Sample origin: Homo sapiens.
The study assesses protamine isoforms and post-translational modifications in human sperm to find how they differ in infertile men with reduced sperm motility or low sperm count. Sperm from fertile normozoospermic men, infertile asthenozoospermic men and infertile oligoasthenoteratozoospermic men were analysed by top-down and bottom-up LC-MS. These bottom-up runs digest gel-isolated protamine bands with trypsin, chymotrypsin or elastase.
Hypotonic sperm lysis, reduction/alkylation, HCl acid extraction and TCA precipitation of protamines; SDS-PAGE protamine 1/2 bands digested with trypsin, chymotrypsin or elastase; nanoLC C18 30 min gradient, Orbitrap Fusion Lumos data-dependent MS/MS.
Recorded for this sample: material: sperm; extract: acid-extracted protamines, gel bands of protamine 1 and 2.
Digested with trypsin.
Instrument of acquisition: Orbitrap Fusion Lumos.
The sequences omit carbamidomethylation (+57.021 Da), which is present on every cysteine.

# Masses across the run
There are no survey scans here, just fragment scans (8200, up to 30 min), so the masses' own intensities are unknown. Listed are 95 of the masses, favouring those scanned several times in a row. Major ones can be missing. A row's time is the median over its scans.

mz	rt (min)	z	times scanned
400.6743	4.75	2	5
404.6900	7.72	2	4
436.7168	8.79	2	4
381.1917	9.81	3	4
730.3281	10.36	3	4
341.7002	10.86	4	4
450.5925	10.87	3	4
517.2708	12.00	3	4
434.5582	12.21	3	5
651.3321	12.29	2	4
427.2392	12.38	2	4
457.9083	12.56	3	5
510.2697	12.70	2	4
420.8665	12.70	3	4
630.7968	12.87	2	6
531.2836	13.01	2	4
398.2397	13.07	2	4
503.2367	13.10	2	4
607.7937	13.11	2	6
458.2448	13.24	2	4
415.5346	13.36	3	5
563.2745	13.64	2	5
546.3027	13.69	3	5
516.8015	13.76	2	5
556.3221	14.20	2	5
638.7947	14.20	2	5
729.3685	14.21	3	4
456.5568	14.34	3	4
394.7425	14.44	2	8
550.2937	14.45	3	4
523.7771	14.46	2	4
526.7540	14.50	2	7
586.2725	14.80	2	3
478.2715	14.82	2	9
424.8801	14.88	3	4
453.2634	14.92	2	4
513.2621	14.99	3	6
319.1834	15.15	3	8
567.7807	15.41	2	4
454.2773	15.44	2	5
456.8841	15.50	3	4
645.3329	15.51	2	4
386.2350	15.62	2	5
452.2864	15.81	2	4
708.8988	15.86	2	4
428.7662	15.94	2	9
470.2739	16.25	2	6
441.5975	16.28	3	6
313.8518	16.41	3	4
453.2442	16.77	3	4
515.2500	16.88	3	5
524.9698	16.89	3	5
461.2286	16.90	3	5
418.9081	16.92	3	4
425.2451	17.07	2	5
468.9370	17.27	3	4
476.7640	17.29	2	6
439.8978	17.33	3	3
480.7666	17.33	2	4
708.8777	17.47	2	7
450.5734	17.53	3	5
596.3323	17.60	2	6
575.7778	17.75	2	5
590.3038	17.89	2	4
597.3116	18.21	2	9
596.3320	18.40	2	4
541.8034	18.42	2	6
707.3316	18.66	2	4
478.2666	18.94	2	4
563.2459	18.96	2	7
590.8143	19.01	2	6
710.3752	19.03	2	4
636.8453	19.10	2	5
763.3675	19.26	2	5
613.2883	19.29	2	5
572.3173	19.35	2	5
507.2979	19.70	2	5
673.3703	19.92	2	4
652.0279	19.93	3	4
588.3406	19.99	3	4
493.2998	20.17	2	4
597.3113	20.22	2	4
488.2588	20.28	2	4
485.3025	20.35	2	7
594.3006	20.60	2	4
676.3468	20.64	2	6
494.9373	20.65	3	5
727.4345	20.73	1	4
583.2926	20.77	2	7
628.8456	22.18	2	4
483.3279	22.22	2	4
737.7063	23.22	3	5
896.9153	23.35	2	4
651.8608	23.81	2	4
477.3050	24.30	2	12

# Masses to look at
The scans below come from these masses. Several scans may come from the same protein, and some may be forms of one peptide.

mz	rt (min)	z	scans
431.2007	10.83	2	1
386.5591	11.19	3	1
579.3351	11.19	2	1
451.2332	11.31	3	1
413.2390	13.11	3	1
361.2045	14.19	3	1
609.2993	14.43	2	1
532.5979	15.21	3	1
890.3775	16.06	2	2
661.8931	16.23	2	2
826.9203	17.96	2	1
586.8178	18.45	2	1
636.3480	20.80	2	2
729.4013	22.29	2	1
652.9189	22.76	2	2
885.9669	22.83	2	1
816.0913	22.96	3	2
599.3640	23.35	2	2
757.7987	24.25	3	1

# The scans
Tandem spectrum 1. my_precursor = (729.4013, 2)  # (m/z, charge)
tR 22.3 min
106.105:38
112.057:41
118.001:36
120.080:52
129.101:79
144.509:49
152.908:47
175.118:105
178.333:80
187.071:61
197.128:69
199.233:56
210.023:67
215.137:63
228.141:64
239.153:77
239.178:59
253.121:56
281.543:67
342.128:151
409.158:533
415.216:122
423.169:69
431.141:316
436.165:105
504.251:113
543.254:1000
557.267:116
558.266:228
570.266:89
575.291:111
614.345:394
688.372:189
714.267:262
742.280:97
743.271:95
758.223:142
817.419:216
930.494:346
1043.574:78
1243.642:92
Rank 1: LTAEILELAGNASR, 99%
Source protein: Histone H2A type 1-A (H2AC1, Q96QV6)
Assignments: y(9) 930.49, y(6)-NH3 558.27, y(8) 817.42, y(7) 688.37, b(4) 415.22, y(6)-H2O 557.27, y(5) 504.25, y(6) 575.29, y(1) 175.12, y(12) 1243.64, y(10) 1043.57, b(2)-H2O 197.13, b(2) 215.14

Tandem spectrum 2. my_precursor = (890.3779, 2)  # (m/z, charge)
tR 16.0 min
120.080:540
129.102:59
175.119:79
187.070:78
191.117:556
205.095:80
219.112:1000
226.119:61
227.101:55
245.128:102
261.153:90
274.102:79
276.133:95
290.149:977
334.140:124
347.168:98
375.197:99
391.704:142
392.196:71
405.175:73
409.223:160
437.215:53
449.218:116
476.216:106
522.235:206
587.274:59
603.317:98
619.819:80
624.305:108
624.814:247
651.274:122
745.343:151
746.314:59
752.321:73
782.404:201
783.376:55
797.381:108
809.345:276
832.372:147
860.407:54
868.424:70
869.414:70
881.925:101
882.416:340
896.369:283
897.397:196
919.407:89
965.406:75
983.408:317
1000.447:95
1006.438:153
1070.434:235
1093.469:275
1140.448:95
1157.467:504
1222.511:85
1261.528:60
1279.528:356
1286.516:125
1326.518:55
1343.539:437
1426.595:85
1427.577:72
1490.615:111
Rank 1: FAAFGESSSSGTEM(+15.99)NNK, 99%
Source protein: Tubulin polymerization-promoting protein family member 2 (TPPP2, P59282)
Assignments: b(2) 219.11, b(3) 290.15, a(2) 191.12, Imm-F 120.08, y(11) 1157.47, y(13) 1343.54, y(13)-CH4SO 1279.53, y(9) 983.41, y(8) 896.37, y(7) 809.35, y(11)-CH4SO 1093.47, y(10) 1070.43, y(4) 522.24, a(4) 409.22, y(10)-CH4SO 1006.44, y(7)-CH4SO 745.34, y(8)-CH4SO 832.37, y(12) 1286.52, int(FGE) 334.14, y(5) 651.27, y(14) 1490.62, y(3) 375.20, int(AAFG) 347.17, int(AFG) 276.13, y(11)-NH3 1140.45, y(2) 261.15, y(9)-CH4SO 919.41, y(14)-CH4SO 1426.60, y(12)-CH4SO 1222.51, int(FG) 205.10, int(GES) 274.10, int(GE) 187.07, y(9)-H2O 965.41, int(AFGE) 405.18, y(6) 752.32, y(1)-H2O 129.10, y(5)-CH4SO 587.27, y(13)-NH3 1326.52, b(4) 437.22

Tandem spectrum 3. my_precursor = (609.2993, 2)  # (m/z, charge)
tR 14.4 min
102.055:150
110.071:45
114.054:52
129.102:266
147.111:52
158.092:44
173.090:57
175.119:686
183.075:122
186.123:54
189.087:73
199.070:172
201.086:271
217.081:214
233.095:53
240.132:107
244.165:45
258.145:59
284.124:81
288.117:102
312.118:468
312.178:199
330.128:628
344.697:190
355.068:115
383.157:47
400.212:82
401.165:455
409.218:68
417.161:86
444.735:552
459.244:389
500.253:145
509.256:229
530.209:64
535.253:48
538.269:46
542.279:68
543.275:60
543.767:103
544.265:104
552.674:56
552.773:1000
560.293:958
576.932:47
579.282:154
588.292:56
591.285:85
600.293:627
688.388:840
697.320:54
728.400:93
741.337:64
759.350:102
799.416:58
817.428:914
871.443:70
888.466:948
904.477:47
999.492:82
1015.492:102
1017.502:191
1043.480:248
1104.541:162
Rank 1: (+42.01)-ASEAEKTFHR, 99%
Source protein: Tubulin polymerization-promoting protein family member 2 (TPPP2, P59282)
Assignments: y(9) 2+ 552.77, y(4) 560.29, y(7) 888.47, y(6) 817.43, y(5) 688.39, y(1) 175.12, b(3) 330.13, precursor-H2O 2+ 600.29, y(7) 2+ 444.74, b(3)-H2O 312.12, b(4) 401.17, y(3) 459.24, b(2) 201.09, b(9) 1043.48, y(8) 2+ 509.26, int(SE) 217.08, y(2) 312.18, y(8) 1017.50, y(5) 2+ 344.70, int(SE-H2O) 199.07, y(9) 1104.54, Imm-E 102.06, y(8)-H2O 2+ 500.25, b(2)-H2O 183.08, int(EK-H2O) 240.13, y(9)-NH3 2+ 544.27, y(9)-H2O 2+ 543.77, int(SEA) 288.12, b(7) 759.35, int(SEAE) 417.16, y(6)-H2O 2+ 400.21, y(8)-H2O 999.49, int(SE-CO) 189.09, y(7)-NH3 871.44, y(4)-H2O 542.28, y(6) 2+ 409.22, b(7)-H2O 741.34, b(5) 530.21, int(EK) 258.15, y(6)-H2O 799.42, a(2) 173.09, b(1) 114.05, b(4)-H2O 383.16, Imm-H 110.07, y(1)-NH3 158.09

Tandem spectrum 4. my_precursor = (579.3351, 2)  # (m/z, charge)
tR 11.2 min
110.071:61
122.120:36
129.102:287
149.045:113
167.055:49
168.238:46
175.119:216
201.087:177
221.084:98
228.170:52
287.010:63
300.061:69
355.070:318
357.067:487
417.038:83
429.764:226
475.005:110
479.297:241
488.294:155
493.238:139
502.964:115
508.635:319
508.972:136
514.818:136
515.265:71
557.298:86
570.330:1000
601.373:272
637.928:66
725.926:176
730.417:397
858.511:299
Rank 1: EAVKELGQKR, 99%
Source protein: Tubulin polymerization-promoting protein family member 2 (TPPP2, P59282)
Assignments: precursor-H2O 2+ 570.33, y(6) 730.42, y(7) 858.51, y(5) 601.37, y(8) 2+ 479.30, y(7) 2+ 429.76, y(1) 175.12, b(2) 201.09, y(4) 488.29, y(9) 2+ 514.82, b(5) 557.30, int(VK) 228.17

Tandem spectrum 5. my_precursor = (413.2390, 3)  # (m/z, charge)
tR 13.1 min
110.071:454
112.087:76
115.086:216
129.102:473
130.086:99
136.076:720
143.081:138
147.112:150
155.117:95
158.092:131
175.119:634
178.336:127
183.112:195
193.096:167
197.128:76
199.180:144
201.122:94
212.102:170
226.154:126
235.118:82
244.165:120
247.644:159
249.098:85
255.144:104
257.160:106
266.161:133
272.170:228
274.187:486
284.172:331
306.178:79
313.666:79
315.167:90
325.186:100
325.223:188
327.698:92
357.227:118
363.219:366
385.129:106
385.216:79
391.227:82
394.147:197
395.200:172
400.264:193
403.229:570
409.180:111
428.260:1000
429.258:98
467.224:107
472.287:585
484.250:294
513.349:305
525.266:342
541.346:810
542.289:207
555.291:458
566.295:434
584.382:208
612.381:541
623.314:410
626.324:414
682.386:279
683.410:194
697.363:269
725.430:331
Rank 1: RSLALAAAAEHK, 99%
Source protein: Sperm equatorial segment protein 1 (SPESP1, Q6UW49)
Assignments: b(4) 428.26, b(5) 541.35, b(6) 612.38, y(1)-H2O 129.10, y(5) 555.29, Imm-H 110.07, y(6) 626.32, y(2) 284.17, a(5) 513.35, y(4) 484.25, y(7) 697.36, a(6) 584.38, b(7) 683.41, a(4) 400.26, y(3)-H2O 395.20, y(1) 147.11, y(2)-H2O 266.16, b(3) 357.23, int(AAEH) 409.18, y(4)-NH3 467.22, y(1)-NH3 130.09, y(6) 2+ 313.67, Imm-R-NH3 112.09

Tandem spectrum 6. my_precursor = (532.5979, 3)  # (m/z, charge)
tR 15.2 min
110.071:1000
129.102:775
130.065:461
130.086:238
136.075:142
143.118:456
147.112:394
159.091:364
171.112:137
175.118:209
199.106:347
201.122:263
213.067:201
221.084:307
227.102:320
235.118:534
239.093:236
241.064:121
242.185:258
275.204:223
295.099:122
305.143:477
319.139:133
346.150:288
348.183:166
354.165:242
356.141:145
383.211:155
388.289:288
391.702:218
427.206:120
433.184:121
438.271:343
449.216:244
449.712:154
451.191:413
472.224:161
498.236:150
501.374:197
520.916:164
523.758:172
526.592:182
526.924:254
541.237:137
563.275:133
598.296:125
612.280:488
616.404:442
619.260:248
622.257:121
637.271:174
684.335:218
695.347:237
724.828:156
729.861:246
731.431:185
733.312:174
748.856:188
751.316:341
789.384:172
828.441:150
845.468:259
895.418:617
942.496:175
Rank 1: HPESWNNDDILKK, 99%
Source protein: Sperm equatorial segment protein 1 (SPESP1, Q6UW49)
Assignments: Imm-H 110.07, y(1)-H2O 129.10, b(2) 235.12, y(5) 616.40, b(4) 451.19, y(1) 147.11, Imm-W 159.09, int(PE-CO) 199.11, b(6) 751.32, int(PE) 227.10, b(3)-H2O 346.15, y(3) 388.29, y(7) 845.47, int(LK) 242.19, precursor-NH3 3+ 526.92, b(5)-H2O 619.26, y(12) 2+ 729.86, y(1)-NH3 130.09, y(2) 275.20, y(4) 501.37, y(6) 731.43, precursor-H2O 3+ 526.59, y(8)-NH3 942.50, b(5) 637.27, y(7)-NH3 828.44, b(5) 2+ 319.14, b(7) 2+ 433.18

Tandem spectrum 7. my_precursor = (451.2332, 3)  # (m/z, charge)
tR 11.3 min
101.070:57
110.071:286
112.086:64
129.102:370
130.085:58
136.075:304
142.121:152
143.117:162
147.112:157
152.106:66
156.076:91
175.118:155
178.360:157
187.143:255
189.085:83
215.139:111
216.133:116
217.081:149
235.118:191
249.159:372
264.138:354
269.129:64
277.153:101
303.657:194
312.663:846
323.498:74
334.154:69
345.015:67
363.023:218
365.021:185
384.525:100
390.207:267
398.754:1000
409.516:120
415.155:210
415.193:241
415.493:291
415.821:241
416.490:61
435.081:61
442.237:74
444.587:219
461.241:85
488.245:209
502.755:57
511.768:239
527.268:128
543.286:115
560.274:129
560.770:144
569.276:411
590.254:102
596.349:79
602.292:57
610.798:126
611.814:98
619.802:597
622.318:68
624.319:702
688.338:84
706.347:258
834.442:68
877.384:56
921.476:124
Rank 1: LTDTSKYTGTHK, 99%
Source protein: Tubulin polymerization-promoting protein family member 2 (TPPP2, P59282)
Assignments: y(11) 2+ 619.80, y(10) 2+ 569.28, y(1)-H2O 129.10, Imm-Y 136.08, Imm-H 110.07, y(6) 706.35, a(2) 187.14, y(9) 2+ 511.77, y(1) 147.11, y(10)-NH3 2+ 560.77, y(10)-H2O 2+ 560.27, y(11)-H2O 2+ 610.80, y(8) 921.48, y(5) 543.29, b(2) 215.14, y(8) 2+ 461.24, y(6)-H2O 688.34, y(4) 442.24, y(7) 834.44, y(1)-NH3 130.09, y(9)-H2O 2+ 502.76

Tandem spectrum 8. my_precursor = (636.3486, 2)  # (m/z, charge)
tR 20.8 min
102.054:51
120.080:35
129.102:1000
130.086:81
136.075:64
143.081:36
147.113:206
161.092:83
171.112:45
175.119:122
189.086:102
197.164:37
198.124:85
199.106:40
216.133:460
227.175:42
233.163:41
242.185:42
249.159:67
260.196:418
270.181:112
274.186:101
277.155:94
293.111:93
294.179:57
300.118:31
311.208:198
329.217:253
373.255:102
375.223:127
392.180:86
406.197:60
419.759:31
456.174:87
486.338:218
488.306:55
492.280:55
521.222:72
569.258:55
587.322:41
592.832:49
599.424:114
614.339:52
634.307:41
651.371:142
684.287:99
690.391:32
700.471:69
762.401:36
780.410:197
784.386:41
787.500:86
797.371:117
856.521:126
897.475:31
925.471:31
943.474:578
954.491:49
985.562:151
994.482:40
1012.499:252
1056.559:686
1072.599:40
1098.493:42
Rank 1: SKLYEYLDIK, 99%
Source protein: Sperm equatorial segment protein 1 (SPESP1, Q6UW49)
Assignments: y(1)-H2O 129.10, y(8) 1056.56, y(7) 943.47, b(2) 216.13, y(2) 260.20, b(3) 329.22, b(8) 1012.50, y(1) 147.11, b(3)-H2O 311.21, y(6) 780.41, y(5) 651.37, y(3) 375.22, int(LY) 277.16, int(YE) 293.11, int(YEY) 456.17, int(YLD) 392.18, b(2)-H2O 198.12, y(1)-NH3 130.09, int(EYLD) 521.22, int(LY-CO) 249.16, Imm-Y 136.08, int(LYE) 406.20, int(LYEY) 569.26, b(4) 492.28, y(4) 488.31, Imm-E 102.05, y(9) 2+ 592.83, y(2)-H2O 242.19, b(6) 784.39, b(8)-H2O 994.48, b(2)-NH3 199.11, y(6)-H2O 762.40, y(7)-H2O 925.47, b(7) 897.48

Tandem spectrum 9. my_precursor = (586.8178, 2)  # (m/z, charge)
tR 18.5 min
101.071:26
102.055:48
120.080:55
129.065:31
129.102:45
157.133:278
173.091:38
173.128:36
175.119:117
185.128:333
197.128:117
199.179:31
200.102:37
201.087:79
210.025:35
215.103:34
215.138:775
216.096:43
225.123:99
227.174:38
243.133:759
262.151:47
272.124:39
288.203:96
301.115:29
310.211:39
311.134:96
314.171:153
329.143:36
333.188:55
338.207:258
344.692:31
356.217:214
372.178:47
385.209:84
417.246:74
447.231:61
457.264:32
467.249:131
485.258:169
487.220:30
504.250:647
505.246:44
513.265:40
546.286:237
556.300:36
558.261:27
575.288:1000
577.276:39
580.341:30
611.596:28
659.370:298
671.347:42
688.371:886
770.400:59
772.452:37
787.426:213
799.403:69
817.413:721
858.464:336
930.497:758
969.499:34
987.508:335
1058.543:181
Compared with scan 1, this peptide measures about 285.17 Da lighter. The peaks in common include that scan's y(1), y(5), y(6), y(7), y(8) and y(9).
Rank 1: EILELAGNASR, 99%
Source protein: Histone H2A type 1-A (H2AC1, Q96QV6)
Assignments: y(6) 575.29, y(7) 688.37, a(2) 215.14, b(2) 243.13, y(9) 930.50, y(8) 817.41, y(5) 504.25, int(LA) 185.13, int(LA-CO) 157.13, b(3)-H2O 338.21, b(3) 356.22, b(4) 485.26, int(ELA) 314.17, b(4)-H2O 467.25, y(1) 175.12, b(2)-H2O 225.12, y(8)-H2O 799.40, y(4) 447.23, y(3) 333.19, a(1) 102.06, y(2) 262.15, y(7)-NH3 671.35, int(IL) 227.17, a(4) 457.26, int(AG) 129.07, y(7) 2+ 344.69, int(IL-CO) 199.18, y(5)-NH3 487.22, y(6)-NH3 558.26, int(AG-CO) 101.07

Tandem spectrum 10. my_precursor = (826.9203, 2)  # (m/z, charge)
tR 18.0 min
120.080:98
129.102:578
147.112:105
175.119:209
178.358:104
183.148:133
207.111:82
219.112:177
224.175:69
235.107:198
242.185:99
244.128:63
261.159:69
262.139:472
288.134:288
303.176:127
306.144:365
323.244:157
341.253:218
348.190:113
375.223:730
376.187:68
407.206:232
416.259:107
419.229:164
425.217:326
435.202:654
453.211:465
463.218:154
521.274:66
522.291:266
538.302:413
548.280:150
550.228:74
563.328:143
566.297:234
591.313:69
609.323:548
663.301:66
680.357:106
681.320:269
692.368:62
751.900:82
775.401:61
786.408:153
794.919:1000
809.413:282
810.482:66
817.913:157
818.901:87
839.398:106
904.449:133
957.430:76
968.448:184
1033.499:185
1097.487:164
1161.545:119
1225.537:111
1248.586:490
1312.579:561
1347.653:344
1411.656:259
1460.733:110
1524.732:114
Rank 1: KLVSQEEM(+15.99)EFIQR, 99%
Source protein: Alpha-ketoglutarate dehydrogenase component 4 (KGD4, P82909)
Assignments: precursor-CH4SO 2+ 794.92, y(10) 1312.58, y(10)-CH4SO 1248.59, y(11)-CH4SO 1347.65, y(11) 1411.66, b(3) 341.25, y(1) 175.12, y(7) 968.45, y(8) 1097.49, precursor-H2O 2+ 817.91, b(3)-H2O 323.24, y(4) 563.33, y(7)-CH4SO 904.45, y(2) 303.18, y(9)-CH4SO 1161.55, y(12) 1524.73, y(9) 1225.54, y(12)-CH4SO 1460.73, y(3) 416.26, y(6) 839.40, b(2) 242.19, Imm-F 120.08, b(2)-H2O 224.18, y(5) 692.37, y(6)-CH4SO 775.40

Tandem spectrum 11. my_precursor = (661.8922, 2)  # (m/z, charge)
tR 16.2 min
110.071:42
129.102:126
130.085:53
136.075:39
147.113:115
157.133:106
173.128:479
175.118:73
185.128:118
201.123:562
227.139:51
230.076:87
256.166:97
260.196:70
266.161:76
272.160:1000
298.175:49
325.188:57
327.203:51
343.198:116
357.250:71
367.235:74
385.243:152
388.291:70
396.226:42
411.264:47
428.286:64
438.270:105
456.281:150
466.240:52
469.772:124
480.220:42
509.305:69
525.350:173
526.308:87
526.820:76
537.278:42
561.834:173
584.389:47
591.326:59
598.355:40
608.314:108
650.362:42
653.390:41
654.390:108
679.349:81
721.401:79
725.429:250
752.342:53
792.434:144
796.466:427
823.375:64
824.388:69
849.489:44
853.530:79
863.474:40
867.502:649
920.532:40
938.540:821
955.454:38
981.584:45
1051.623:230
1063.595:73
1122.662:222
Rank 1: SLALAAAAEHKLK, 99%
Source protein: Sperm equatorial segment protein 1 (SPESP1, Q6UW49)
Assignments: b(3) 272.16, y(9) 938.54, y(8) 867.50, b(2) 201.12, a(2) 173.13, y(7) 796.47, y(6) 725.43, y(10) 1051.62, y(11) 1122.66, y(4) 525.35, y(11) 2+ 561.83, b(4) 385.24, b(5) 456.28, y(1)-H2O 129.10, y(9) 2+ 469.77, int(LA) 185.13, y(1) 147.11, y(5) 654.39, int(LA-CO) 157.13, b(5)-H2O 438.27, int(ALA) 256.17, int(HK) 266.16, b(4)-H2O 367.24, b(11) 1063.60, a(4) 357.25, y(2) 260.20, y(3) 388.29, b(6)-H2O 509.31, a(5) 428.29, y(1)-NH3 130.09, int(AEHK) 466.24, int(ALAA) 327.20, y(8)-H2O 849.49, Imm-H 110.07, y(9)-H2O 920.53, b(7) 598.36

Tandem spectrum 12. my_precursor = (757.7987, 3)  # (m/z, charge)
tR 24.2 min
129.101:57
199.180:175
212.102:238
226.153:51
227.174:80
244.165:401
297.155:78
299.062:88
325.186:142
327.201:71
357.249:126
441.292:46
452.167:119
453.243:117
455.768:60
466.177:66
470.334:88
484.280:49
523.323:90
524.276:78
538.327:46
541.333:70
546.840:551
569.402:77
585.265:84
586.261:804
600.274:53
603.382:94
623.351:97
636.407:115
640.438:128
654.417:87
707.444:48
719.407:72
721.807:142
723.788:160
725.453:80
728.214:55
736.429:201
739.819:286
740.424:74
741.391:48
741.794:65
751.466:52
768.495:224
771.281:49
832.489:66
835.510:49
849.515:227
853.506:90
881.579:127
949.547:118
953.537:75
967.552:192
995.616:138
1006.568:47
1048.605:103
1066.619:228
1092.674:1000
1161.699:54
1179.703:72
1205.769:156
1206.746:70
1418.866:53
Rank 1: LLGGVTIAQGGVLPNIQAVLLPK, 99%
Source protein: Histone H2A type 1-A (H2AC1, Q96QV6) (or a close relative)
Assignments: y(10) 1092.67, y(10) 2+ 546.84, y(2) 244.17, int(PN) 212.10, b(12) 1066.62, y(7) 768.50, b(11) 967.55, a(2) 199.18, y(11) 1205.77, int(LPN) 325.19, y(9) 995.62, y(6) 640.44, y(8) 881.58, y(3) 357.25, b(11)-H2O 949.55, int(PNIQ) 453.24, b(7)-H2O 636.41, b(12)-H2O 1048.61, int(PNIQAV) 623.35, y(11) 2+ 603.38, b(6)-H2O 523.32, b(9) 853.51, y(4) 470.33, b(7) 654.42, b(2) 227.17, b(8) 725.45, y(5) 569.40, b(13) 1179.70, int(LGGV) 327.20, b(6) 541.33, y(1)-H2O 129.10, b(13)-H2O 1161.70, y(14) 1418.87, y(7)-NH3 751.47, y(2)-H2O 226.15, b(8)-H2O 707.44, y(10)-NH3 2+ 538.33, y(8) 2+ 441.29

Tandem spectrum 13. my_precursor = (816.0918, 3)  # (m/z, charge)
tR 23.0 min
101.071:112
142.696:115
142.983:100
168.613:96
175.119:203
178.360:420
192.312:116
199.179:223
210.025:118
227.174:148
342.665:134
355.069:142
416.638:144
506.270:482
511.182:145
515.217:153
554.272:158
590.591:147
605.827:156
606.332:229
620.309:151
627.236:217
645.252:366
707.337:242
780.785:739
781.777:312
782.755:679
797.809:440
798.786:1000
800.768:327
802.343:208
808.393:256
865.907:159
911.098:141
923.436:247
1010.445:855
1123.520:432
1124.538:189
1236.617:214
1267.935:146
Rank 1: ILDINSQVQQALLSDTSNPAYR, 90%
Source protein: Sperm equatorial segment protein 1 (SPESP1, Q6UW49)
Assignments: y(9) 1010.45, y(4) 506.27, y(10) 1123.52, y(7) 808.39, y(8) 923.44, y(6) 707.34, a(2) 199.18, y(11) 1236.62, y(1) 175.12, y(5) 620.31, b(2) 227.17, Imm-Q 101.07

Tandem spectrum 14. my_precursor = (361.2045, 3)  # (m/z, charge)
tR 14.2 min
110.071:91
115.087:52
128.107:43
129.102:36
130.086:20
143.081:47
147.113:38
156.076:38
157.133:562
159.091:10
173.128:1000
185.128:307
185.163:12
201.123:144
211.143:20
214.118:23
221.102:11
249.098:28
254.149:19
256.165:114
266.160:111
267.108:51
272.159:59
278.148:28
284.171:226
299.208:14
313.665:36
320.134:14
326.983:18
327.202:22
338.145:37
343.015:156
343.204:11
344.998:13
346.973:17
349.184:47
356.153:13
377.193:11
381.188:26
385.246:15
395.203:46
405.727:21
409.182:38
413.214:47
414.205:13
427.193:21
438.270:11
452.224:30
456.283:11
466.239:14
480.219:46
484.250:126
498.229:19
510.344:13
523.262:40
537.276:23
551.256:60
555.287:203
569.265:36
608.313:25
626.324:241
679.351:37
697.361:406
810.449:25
Against scan 5, this peptide measures about 156.10 Da lighter. Recurring here: scan 5's y(1), y(2), y(4), y(5), y(6), y(6) 2+ and y(7). Shifted by that mass: scan 5's b(3) to 201.12 (b(2) here), b(4) to 272.16 (b(3) here), b(5) to 385.25 (b(4) here), b(6) to 456.28 (b(5) here).
Rank 1: SLALAAAAEHK, 99%
Source protein: Sperm equatorial segment protein 1 (SPESP1, Q6UW49)
Assignments: a(2) 173.13, int(LA-CO) 157.13, y(7) 697.36, int(LA) 185.13, y(6) 626.32, y(2) 284.17, y(5) 555.29, b(2) 201.12, y(4) 484.25, int(ALA) 256.17, y(2)-H2O 266.16, Imm-H 110.07, b(3) 272.16, int(AA-CO) 115.09, int(EH) 267.11, y(7) 2+ 349.18, int(AA) 143.08, y(3) 413.21, y(3)-H2O 395.20, int(AAEH) 409.18, y(1) 147.11, y(7)-H2O 679.35, int(AEH) 338.15, y(6) 2+ 313.67, y(1)-H2O 129.10, int(EH-H2O) 249.10, y(5) 2+ 278.15, y(8) 810.45, y(6)-H2O 608.31, int(AAA) 214.12, y(5)-H2O 537.28, int(ALAA) 327.20, y(8) 2+ 405.73, y(1)-NH3 130.09, b(3)-H2O 254.15, b(4) 385.25, int(AEH-H2O) 320.13, y(4)-H2O 466.24, b(5)-H2O 438.27, b(5) 456.28

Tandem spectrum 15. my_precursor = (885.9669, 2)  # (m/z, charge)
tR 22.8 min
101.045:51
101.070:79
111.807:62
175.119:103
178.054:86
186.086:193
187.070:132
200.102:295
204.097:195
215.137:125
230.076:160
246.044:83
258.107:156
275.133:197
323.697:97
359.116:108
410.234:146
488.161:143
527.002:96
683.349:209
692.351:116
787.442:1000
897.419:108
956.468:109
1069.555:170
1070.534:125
Rank 1: NDEELNKLLGGVTIAQG, 99%
Source protein: Histone H2A type 1-A (H2AC1, Q96QV6) (or a close relative)
Assignments: b(13)-H2O 2+ 683.35, y(3) 275.13, y(2) 204.10, y(2)-H2O 186.09, b(9) 1069.56, b(2) 230.08, y(3)-NH3 258.11, b(4) 488.16, y(2)-NH3 187.07, b(13) 2+ 692.35, b(8) 956.47, b(3) 359.12, Imm-Q 101.07

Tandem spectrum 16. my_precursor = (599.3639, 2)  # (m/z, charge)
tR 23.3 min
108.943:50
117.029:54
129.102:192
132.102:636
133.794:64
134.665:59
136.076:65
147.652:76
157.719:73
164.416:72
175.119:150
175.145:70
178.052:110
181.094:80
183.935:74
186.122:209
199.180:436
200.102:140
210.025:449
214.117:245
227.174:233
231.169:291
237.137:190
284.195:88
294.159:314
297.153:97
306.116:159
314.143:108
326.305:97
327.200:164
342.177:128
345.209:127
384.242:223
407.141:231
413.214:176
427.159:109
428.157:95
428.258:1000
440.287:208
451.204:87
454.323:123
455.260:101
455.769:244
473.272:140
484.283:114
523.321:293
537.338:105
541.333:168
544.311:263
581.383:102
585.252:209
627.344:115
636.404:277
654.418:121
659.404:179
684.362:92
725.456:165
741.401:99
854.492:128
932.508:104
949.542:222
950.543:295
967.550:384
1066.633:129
Relative to scan 12, this peptide measures about 1073.66 Da lighter. The peaks in common include scan 12's b(2), b(6), b(7), b(8), b(11) and b(12). Moved by the same mass: scan 12's y(14) to 345.21 (y(4) here).
Rank 1: LLGGVTIAQGGVL, 99%
Source protein: Histone H2A type 1-A (H2AC1, Q96QV6) (or a close relative)
Assignments: y(1) 132.10, a(2) 199.18, b(11) 967.55, b(6)-H2O 523.32, y(2) 231.17, b(7)-H2O 636.40, y(6) 544.31, int(GGV) 214.12, b(2) 227.17, b(11)-H2O 949.54, b(5) 440.29, b(6) 541.33, b(8) 725.46, y(4)-H2O 327.20, y(5) 473.27, b(12) 1066.63, int(QGGV) 342.18, y(4) 345.21, b(7) 654.42, int(AQGG) 314.14, b(3) 284.20

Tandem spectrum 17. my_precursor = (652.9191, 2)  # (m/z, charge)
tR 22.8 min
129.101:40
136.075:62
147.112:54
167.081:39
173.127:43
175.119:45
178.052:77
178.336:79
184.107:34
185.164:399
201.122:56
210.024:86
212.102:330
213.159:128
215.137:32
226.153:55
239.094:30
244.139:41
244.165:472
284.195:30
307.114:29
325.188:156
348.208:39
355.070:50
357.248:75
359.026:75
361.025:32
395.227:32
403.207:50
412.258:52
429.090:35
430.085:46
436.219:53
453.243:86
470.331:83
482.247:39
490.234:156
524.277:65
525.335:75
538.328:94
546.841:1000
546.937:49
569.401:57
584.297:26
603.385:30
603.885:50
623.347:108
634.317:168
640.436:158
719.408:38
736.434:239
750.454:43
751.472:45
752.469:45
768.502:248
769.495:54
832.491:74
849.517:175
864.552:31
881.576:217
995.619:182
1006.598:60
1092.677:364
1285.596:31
Compared with scan 12, the neutral mass is about 966.55 Da lighter. Shared peaks include scan 12's y(5), y(6), y(7), y(8), y(9), y(10), y(10) 2+ and y(11) 2+. Shifted by that mass: that scan's b(13) to 213.16 (b(2) here).
Rank 1: VLPNIQAVLLPK, 99%
Source protein: Histone H2A type 1-A (H2AC1, Q96QV6) (or a close relative)
Assignments: y(10) 2+ 546.84, y(2) 244.17, a(2) 185.16, y(10) 1092.68, int(PN) 212.10, y(7) 768.50, b(7) 736.43, y(8) 881.58, y(9) 995.62, y(6) 640.44, int(LPN) 325.19, b(2) 213.16, int(PNIQAV) 623.35, y(10)-NH3 2+ 538.33, int(PNIQ) 453.24, y(4) 470.33, y(3) 357.25, int(PNIQA) 524.28, y(5) 569.40, y(2)-H2O 226.15, y(1) 147.11, y(7)-NH3 751.47, y(1)-H2O 129.10, b(7)-NH3 719.41, int(PN-CO) 184.11, y(8)-NH3 864.55, y(11) 2+ 603.39, int(AVL) 284.20

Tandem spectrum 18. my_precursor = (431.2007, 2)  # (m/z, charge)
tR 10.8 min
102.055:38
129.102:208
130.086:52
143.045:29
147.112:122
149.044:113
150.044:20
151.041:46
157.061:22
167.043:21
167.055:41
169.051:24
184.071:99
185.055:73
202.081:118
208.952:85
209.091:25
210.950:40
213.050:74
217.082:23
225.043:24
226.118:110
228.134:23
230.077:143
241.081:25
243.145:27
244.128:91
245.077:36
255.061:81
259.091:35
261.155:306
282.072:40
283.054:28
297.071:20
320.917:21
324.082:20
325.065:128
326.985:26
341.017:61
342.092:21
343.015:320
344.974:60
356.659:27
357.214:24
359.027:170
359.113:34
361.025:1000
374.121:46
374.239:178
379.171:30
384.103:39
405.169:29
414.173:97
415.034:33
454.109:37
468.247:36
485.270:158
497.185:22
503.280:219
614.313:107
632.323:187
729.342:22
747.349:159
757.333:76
Rank 1: NDEELNK, 99%
Source protein: Histone H2A type 1-A (H2AC1, Q96QV6) (or a close relative)
Assignments: y(2) 261.16, y(4) 503.28, y(1)-H2O 129.10, y(5) 632.32, y(3) 374.24, y(6) 747.35, y(4)-H2O 485.27, b(2) 230.08, y(1) 147.11, a(2) 202.08, y(5)-H2O 614.31, y(2)-NH3 244.13, b(2)-NH3 213.05, y(1)-NH3 130.09, int(DEE) 374.12, Imm-E 102.06, y(2)-H2O 243.15, y(3)-NH3 357.21, y(6)-H2O 729.34, b(3)-NH3 342.09

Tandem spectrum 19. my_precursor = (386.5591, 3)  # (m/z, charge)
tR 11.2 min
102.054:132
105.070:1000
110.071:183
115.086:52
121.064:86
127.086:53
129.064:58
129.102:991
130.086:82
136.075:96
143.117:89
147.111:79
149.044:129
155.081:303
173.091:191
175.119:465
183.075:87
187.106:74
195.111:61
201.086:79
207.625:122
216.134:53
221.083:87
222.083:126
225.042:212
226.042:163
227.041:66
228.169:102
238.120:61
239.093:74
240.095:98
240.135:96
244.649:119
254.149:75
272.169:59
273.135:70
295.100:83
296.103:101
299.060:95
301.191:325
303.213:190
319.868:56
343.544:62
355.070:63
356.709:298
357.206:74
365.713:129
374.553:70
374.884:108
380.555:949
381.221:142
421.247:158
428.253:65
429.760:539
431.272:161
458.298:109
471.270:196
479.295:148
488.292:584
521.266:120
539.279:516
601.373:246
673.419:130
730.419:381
Same neutral mass as scan 4, at another charge and at about the same time. Shared peaks include that scan's b(2), y(1), y(4), y(5), y(6), y(7) 2+ and y(8) 2+.
Rank 1: EAVKELGQKR, 99%
Source protein: Tubulin polymerization-promoting protein family member 2 (TPPP2, P59282)
Assignments: precursor-H2O 3+ 380.56, y(4) 488.29, y(7) 2+ 429.76, b(5)-H2O 539.28, y(1) 175.12, y(6) 730.42, y(5) 2+ 301.19, y(6)-H2O 2+ 356.71, y(5) 601.37, y(4)-NH3 471.27, a(2) 173.09, y(2) 303.21, y(3) 431.27, y(7)-NH3 2+ 421.25, y(8) 2+ 479.30, a(1) 102.05, y(6) 2+ 365.71, y(3)-NH3 2+ 207.63, y(4) 2+ 244.65, int(VK) 228.17, b(2)-H2O 183.08, b(2) 201.09, b(4) 428.25, y(9) 3+ 343.54, y(8) 3+ 319.87

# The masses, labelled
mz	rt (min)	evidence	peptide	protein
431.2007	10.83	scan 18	NDEELNK	H2AC1 (or a close relative)
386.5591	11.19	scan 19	EAVKELGQKR	TPPP2
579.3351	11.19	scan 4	EAVKELGQKR	TPPP2
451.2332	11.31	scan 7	LTDTSKYTGTHK	TPPP2
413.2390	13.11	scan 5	RSLALAAAAEHK	SPESP1
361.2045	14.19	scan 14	SLALAAAAEHK	SPESP1
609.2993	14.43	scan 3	(+42.01)-ASEAEKTFHR	TPPP2
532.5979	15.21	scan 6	HPESWNNDDILKK	SPESP1
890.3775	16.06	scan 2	FAAFGESSSSGTEM(+15.99)NNK	TPPP2
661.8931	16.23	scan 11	SLALAAAAEHKLK	SPESP1
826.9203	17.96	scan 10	KLVSQEEM(+15.99)EFIQR	KGD4
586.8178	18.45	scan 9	EILELAGNASR	H2AC1
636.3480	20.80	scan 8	SKLYEYLDIK	SPESP1
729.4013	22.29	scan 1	LTAEILELAGNASR	H2AC1
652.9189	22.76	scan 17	VLPNIQAVLLPK	H2AC1 (or a close relative)
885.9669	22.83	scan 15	NDEELNKLLGGVTIAQG	H2AC1 (or a close relative)
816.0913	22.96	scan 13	ILDINSQVQQALLSDTSNPAYR	SPESP1
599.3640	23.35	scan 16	LLGGVTIAQGGVL	H2AC1 (or a close relative)
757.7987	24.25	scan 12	LLGGVTIAQGGVLPNIQAVLLPK	H2AC1 (or a close relative)

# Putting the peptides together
- Scans 1, 9, 12, 15, 16, 17 and 18: 7 peptides of Histone H2A type 1-A (H2AC1, Q96QV6). These scans cover residues 59-72 and 90-119 of its 131 residues. 5 of the peptides could also come from a close relative.
- Scans 2, 3, 4, 7 and 19: 4 peptides of Tubulin polymerization-promoting protein family member 2 (TPPP2, P59282). These scans cover residues 2-28, 72-81 and 120-131 of its 170 residues.
- Scans 5, 6, 8, 11, 13 and 14: 6 peptides of Sperm equatorial segment protein 1 (SPESP1, Q6UW49). These scans cover residues 217-251, 263-276 and 308-317 of its 350 residues.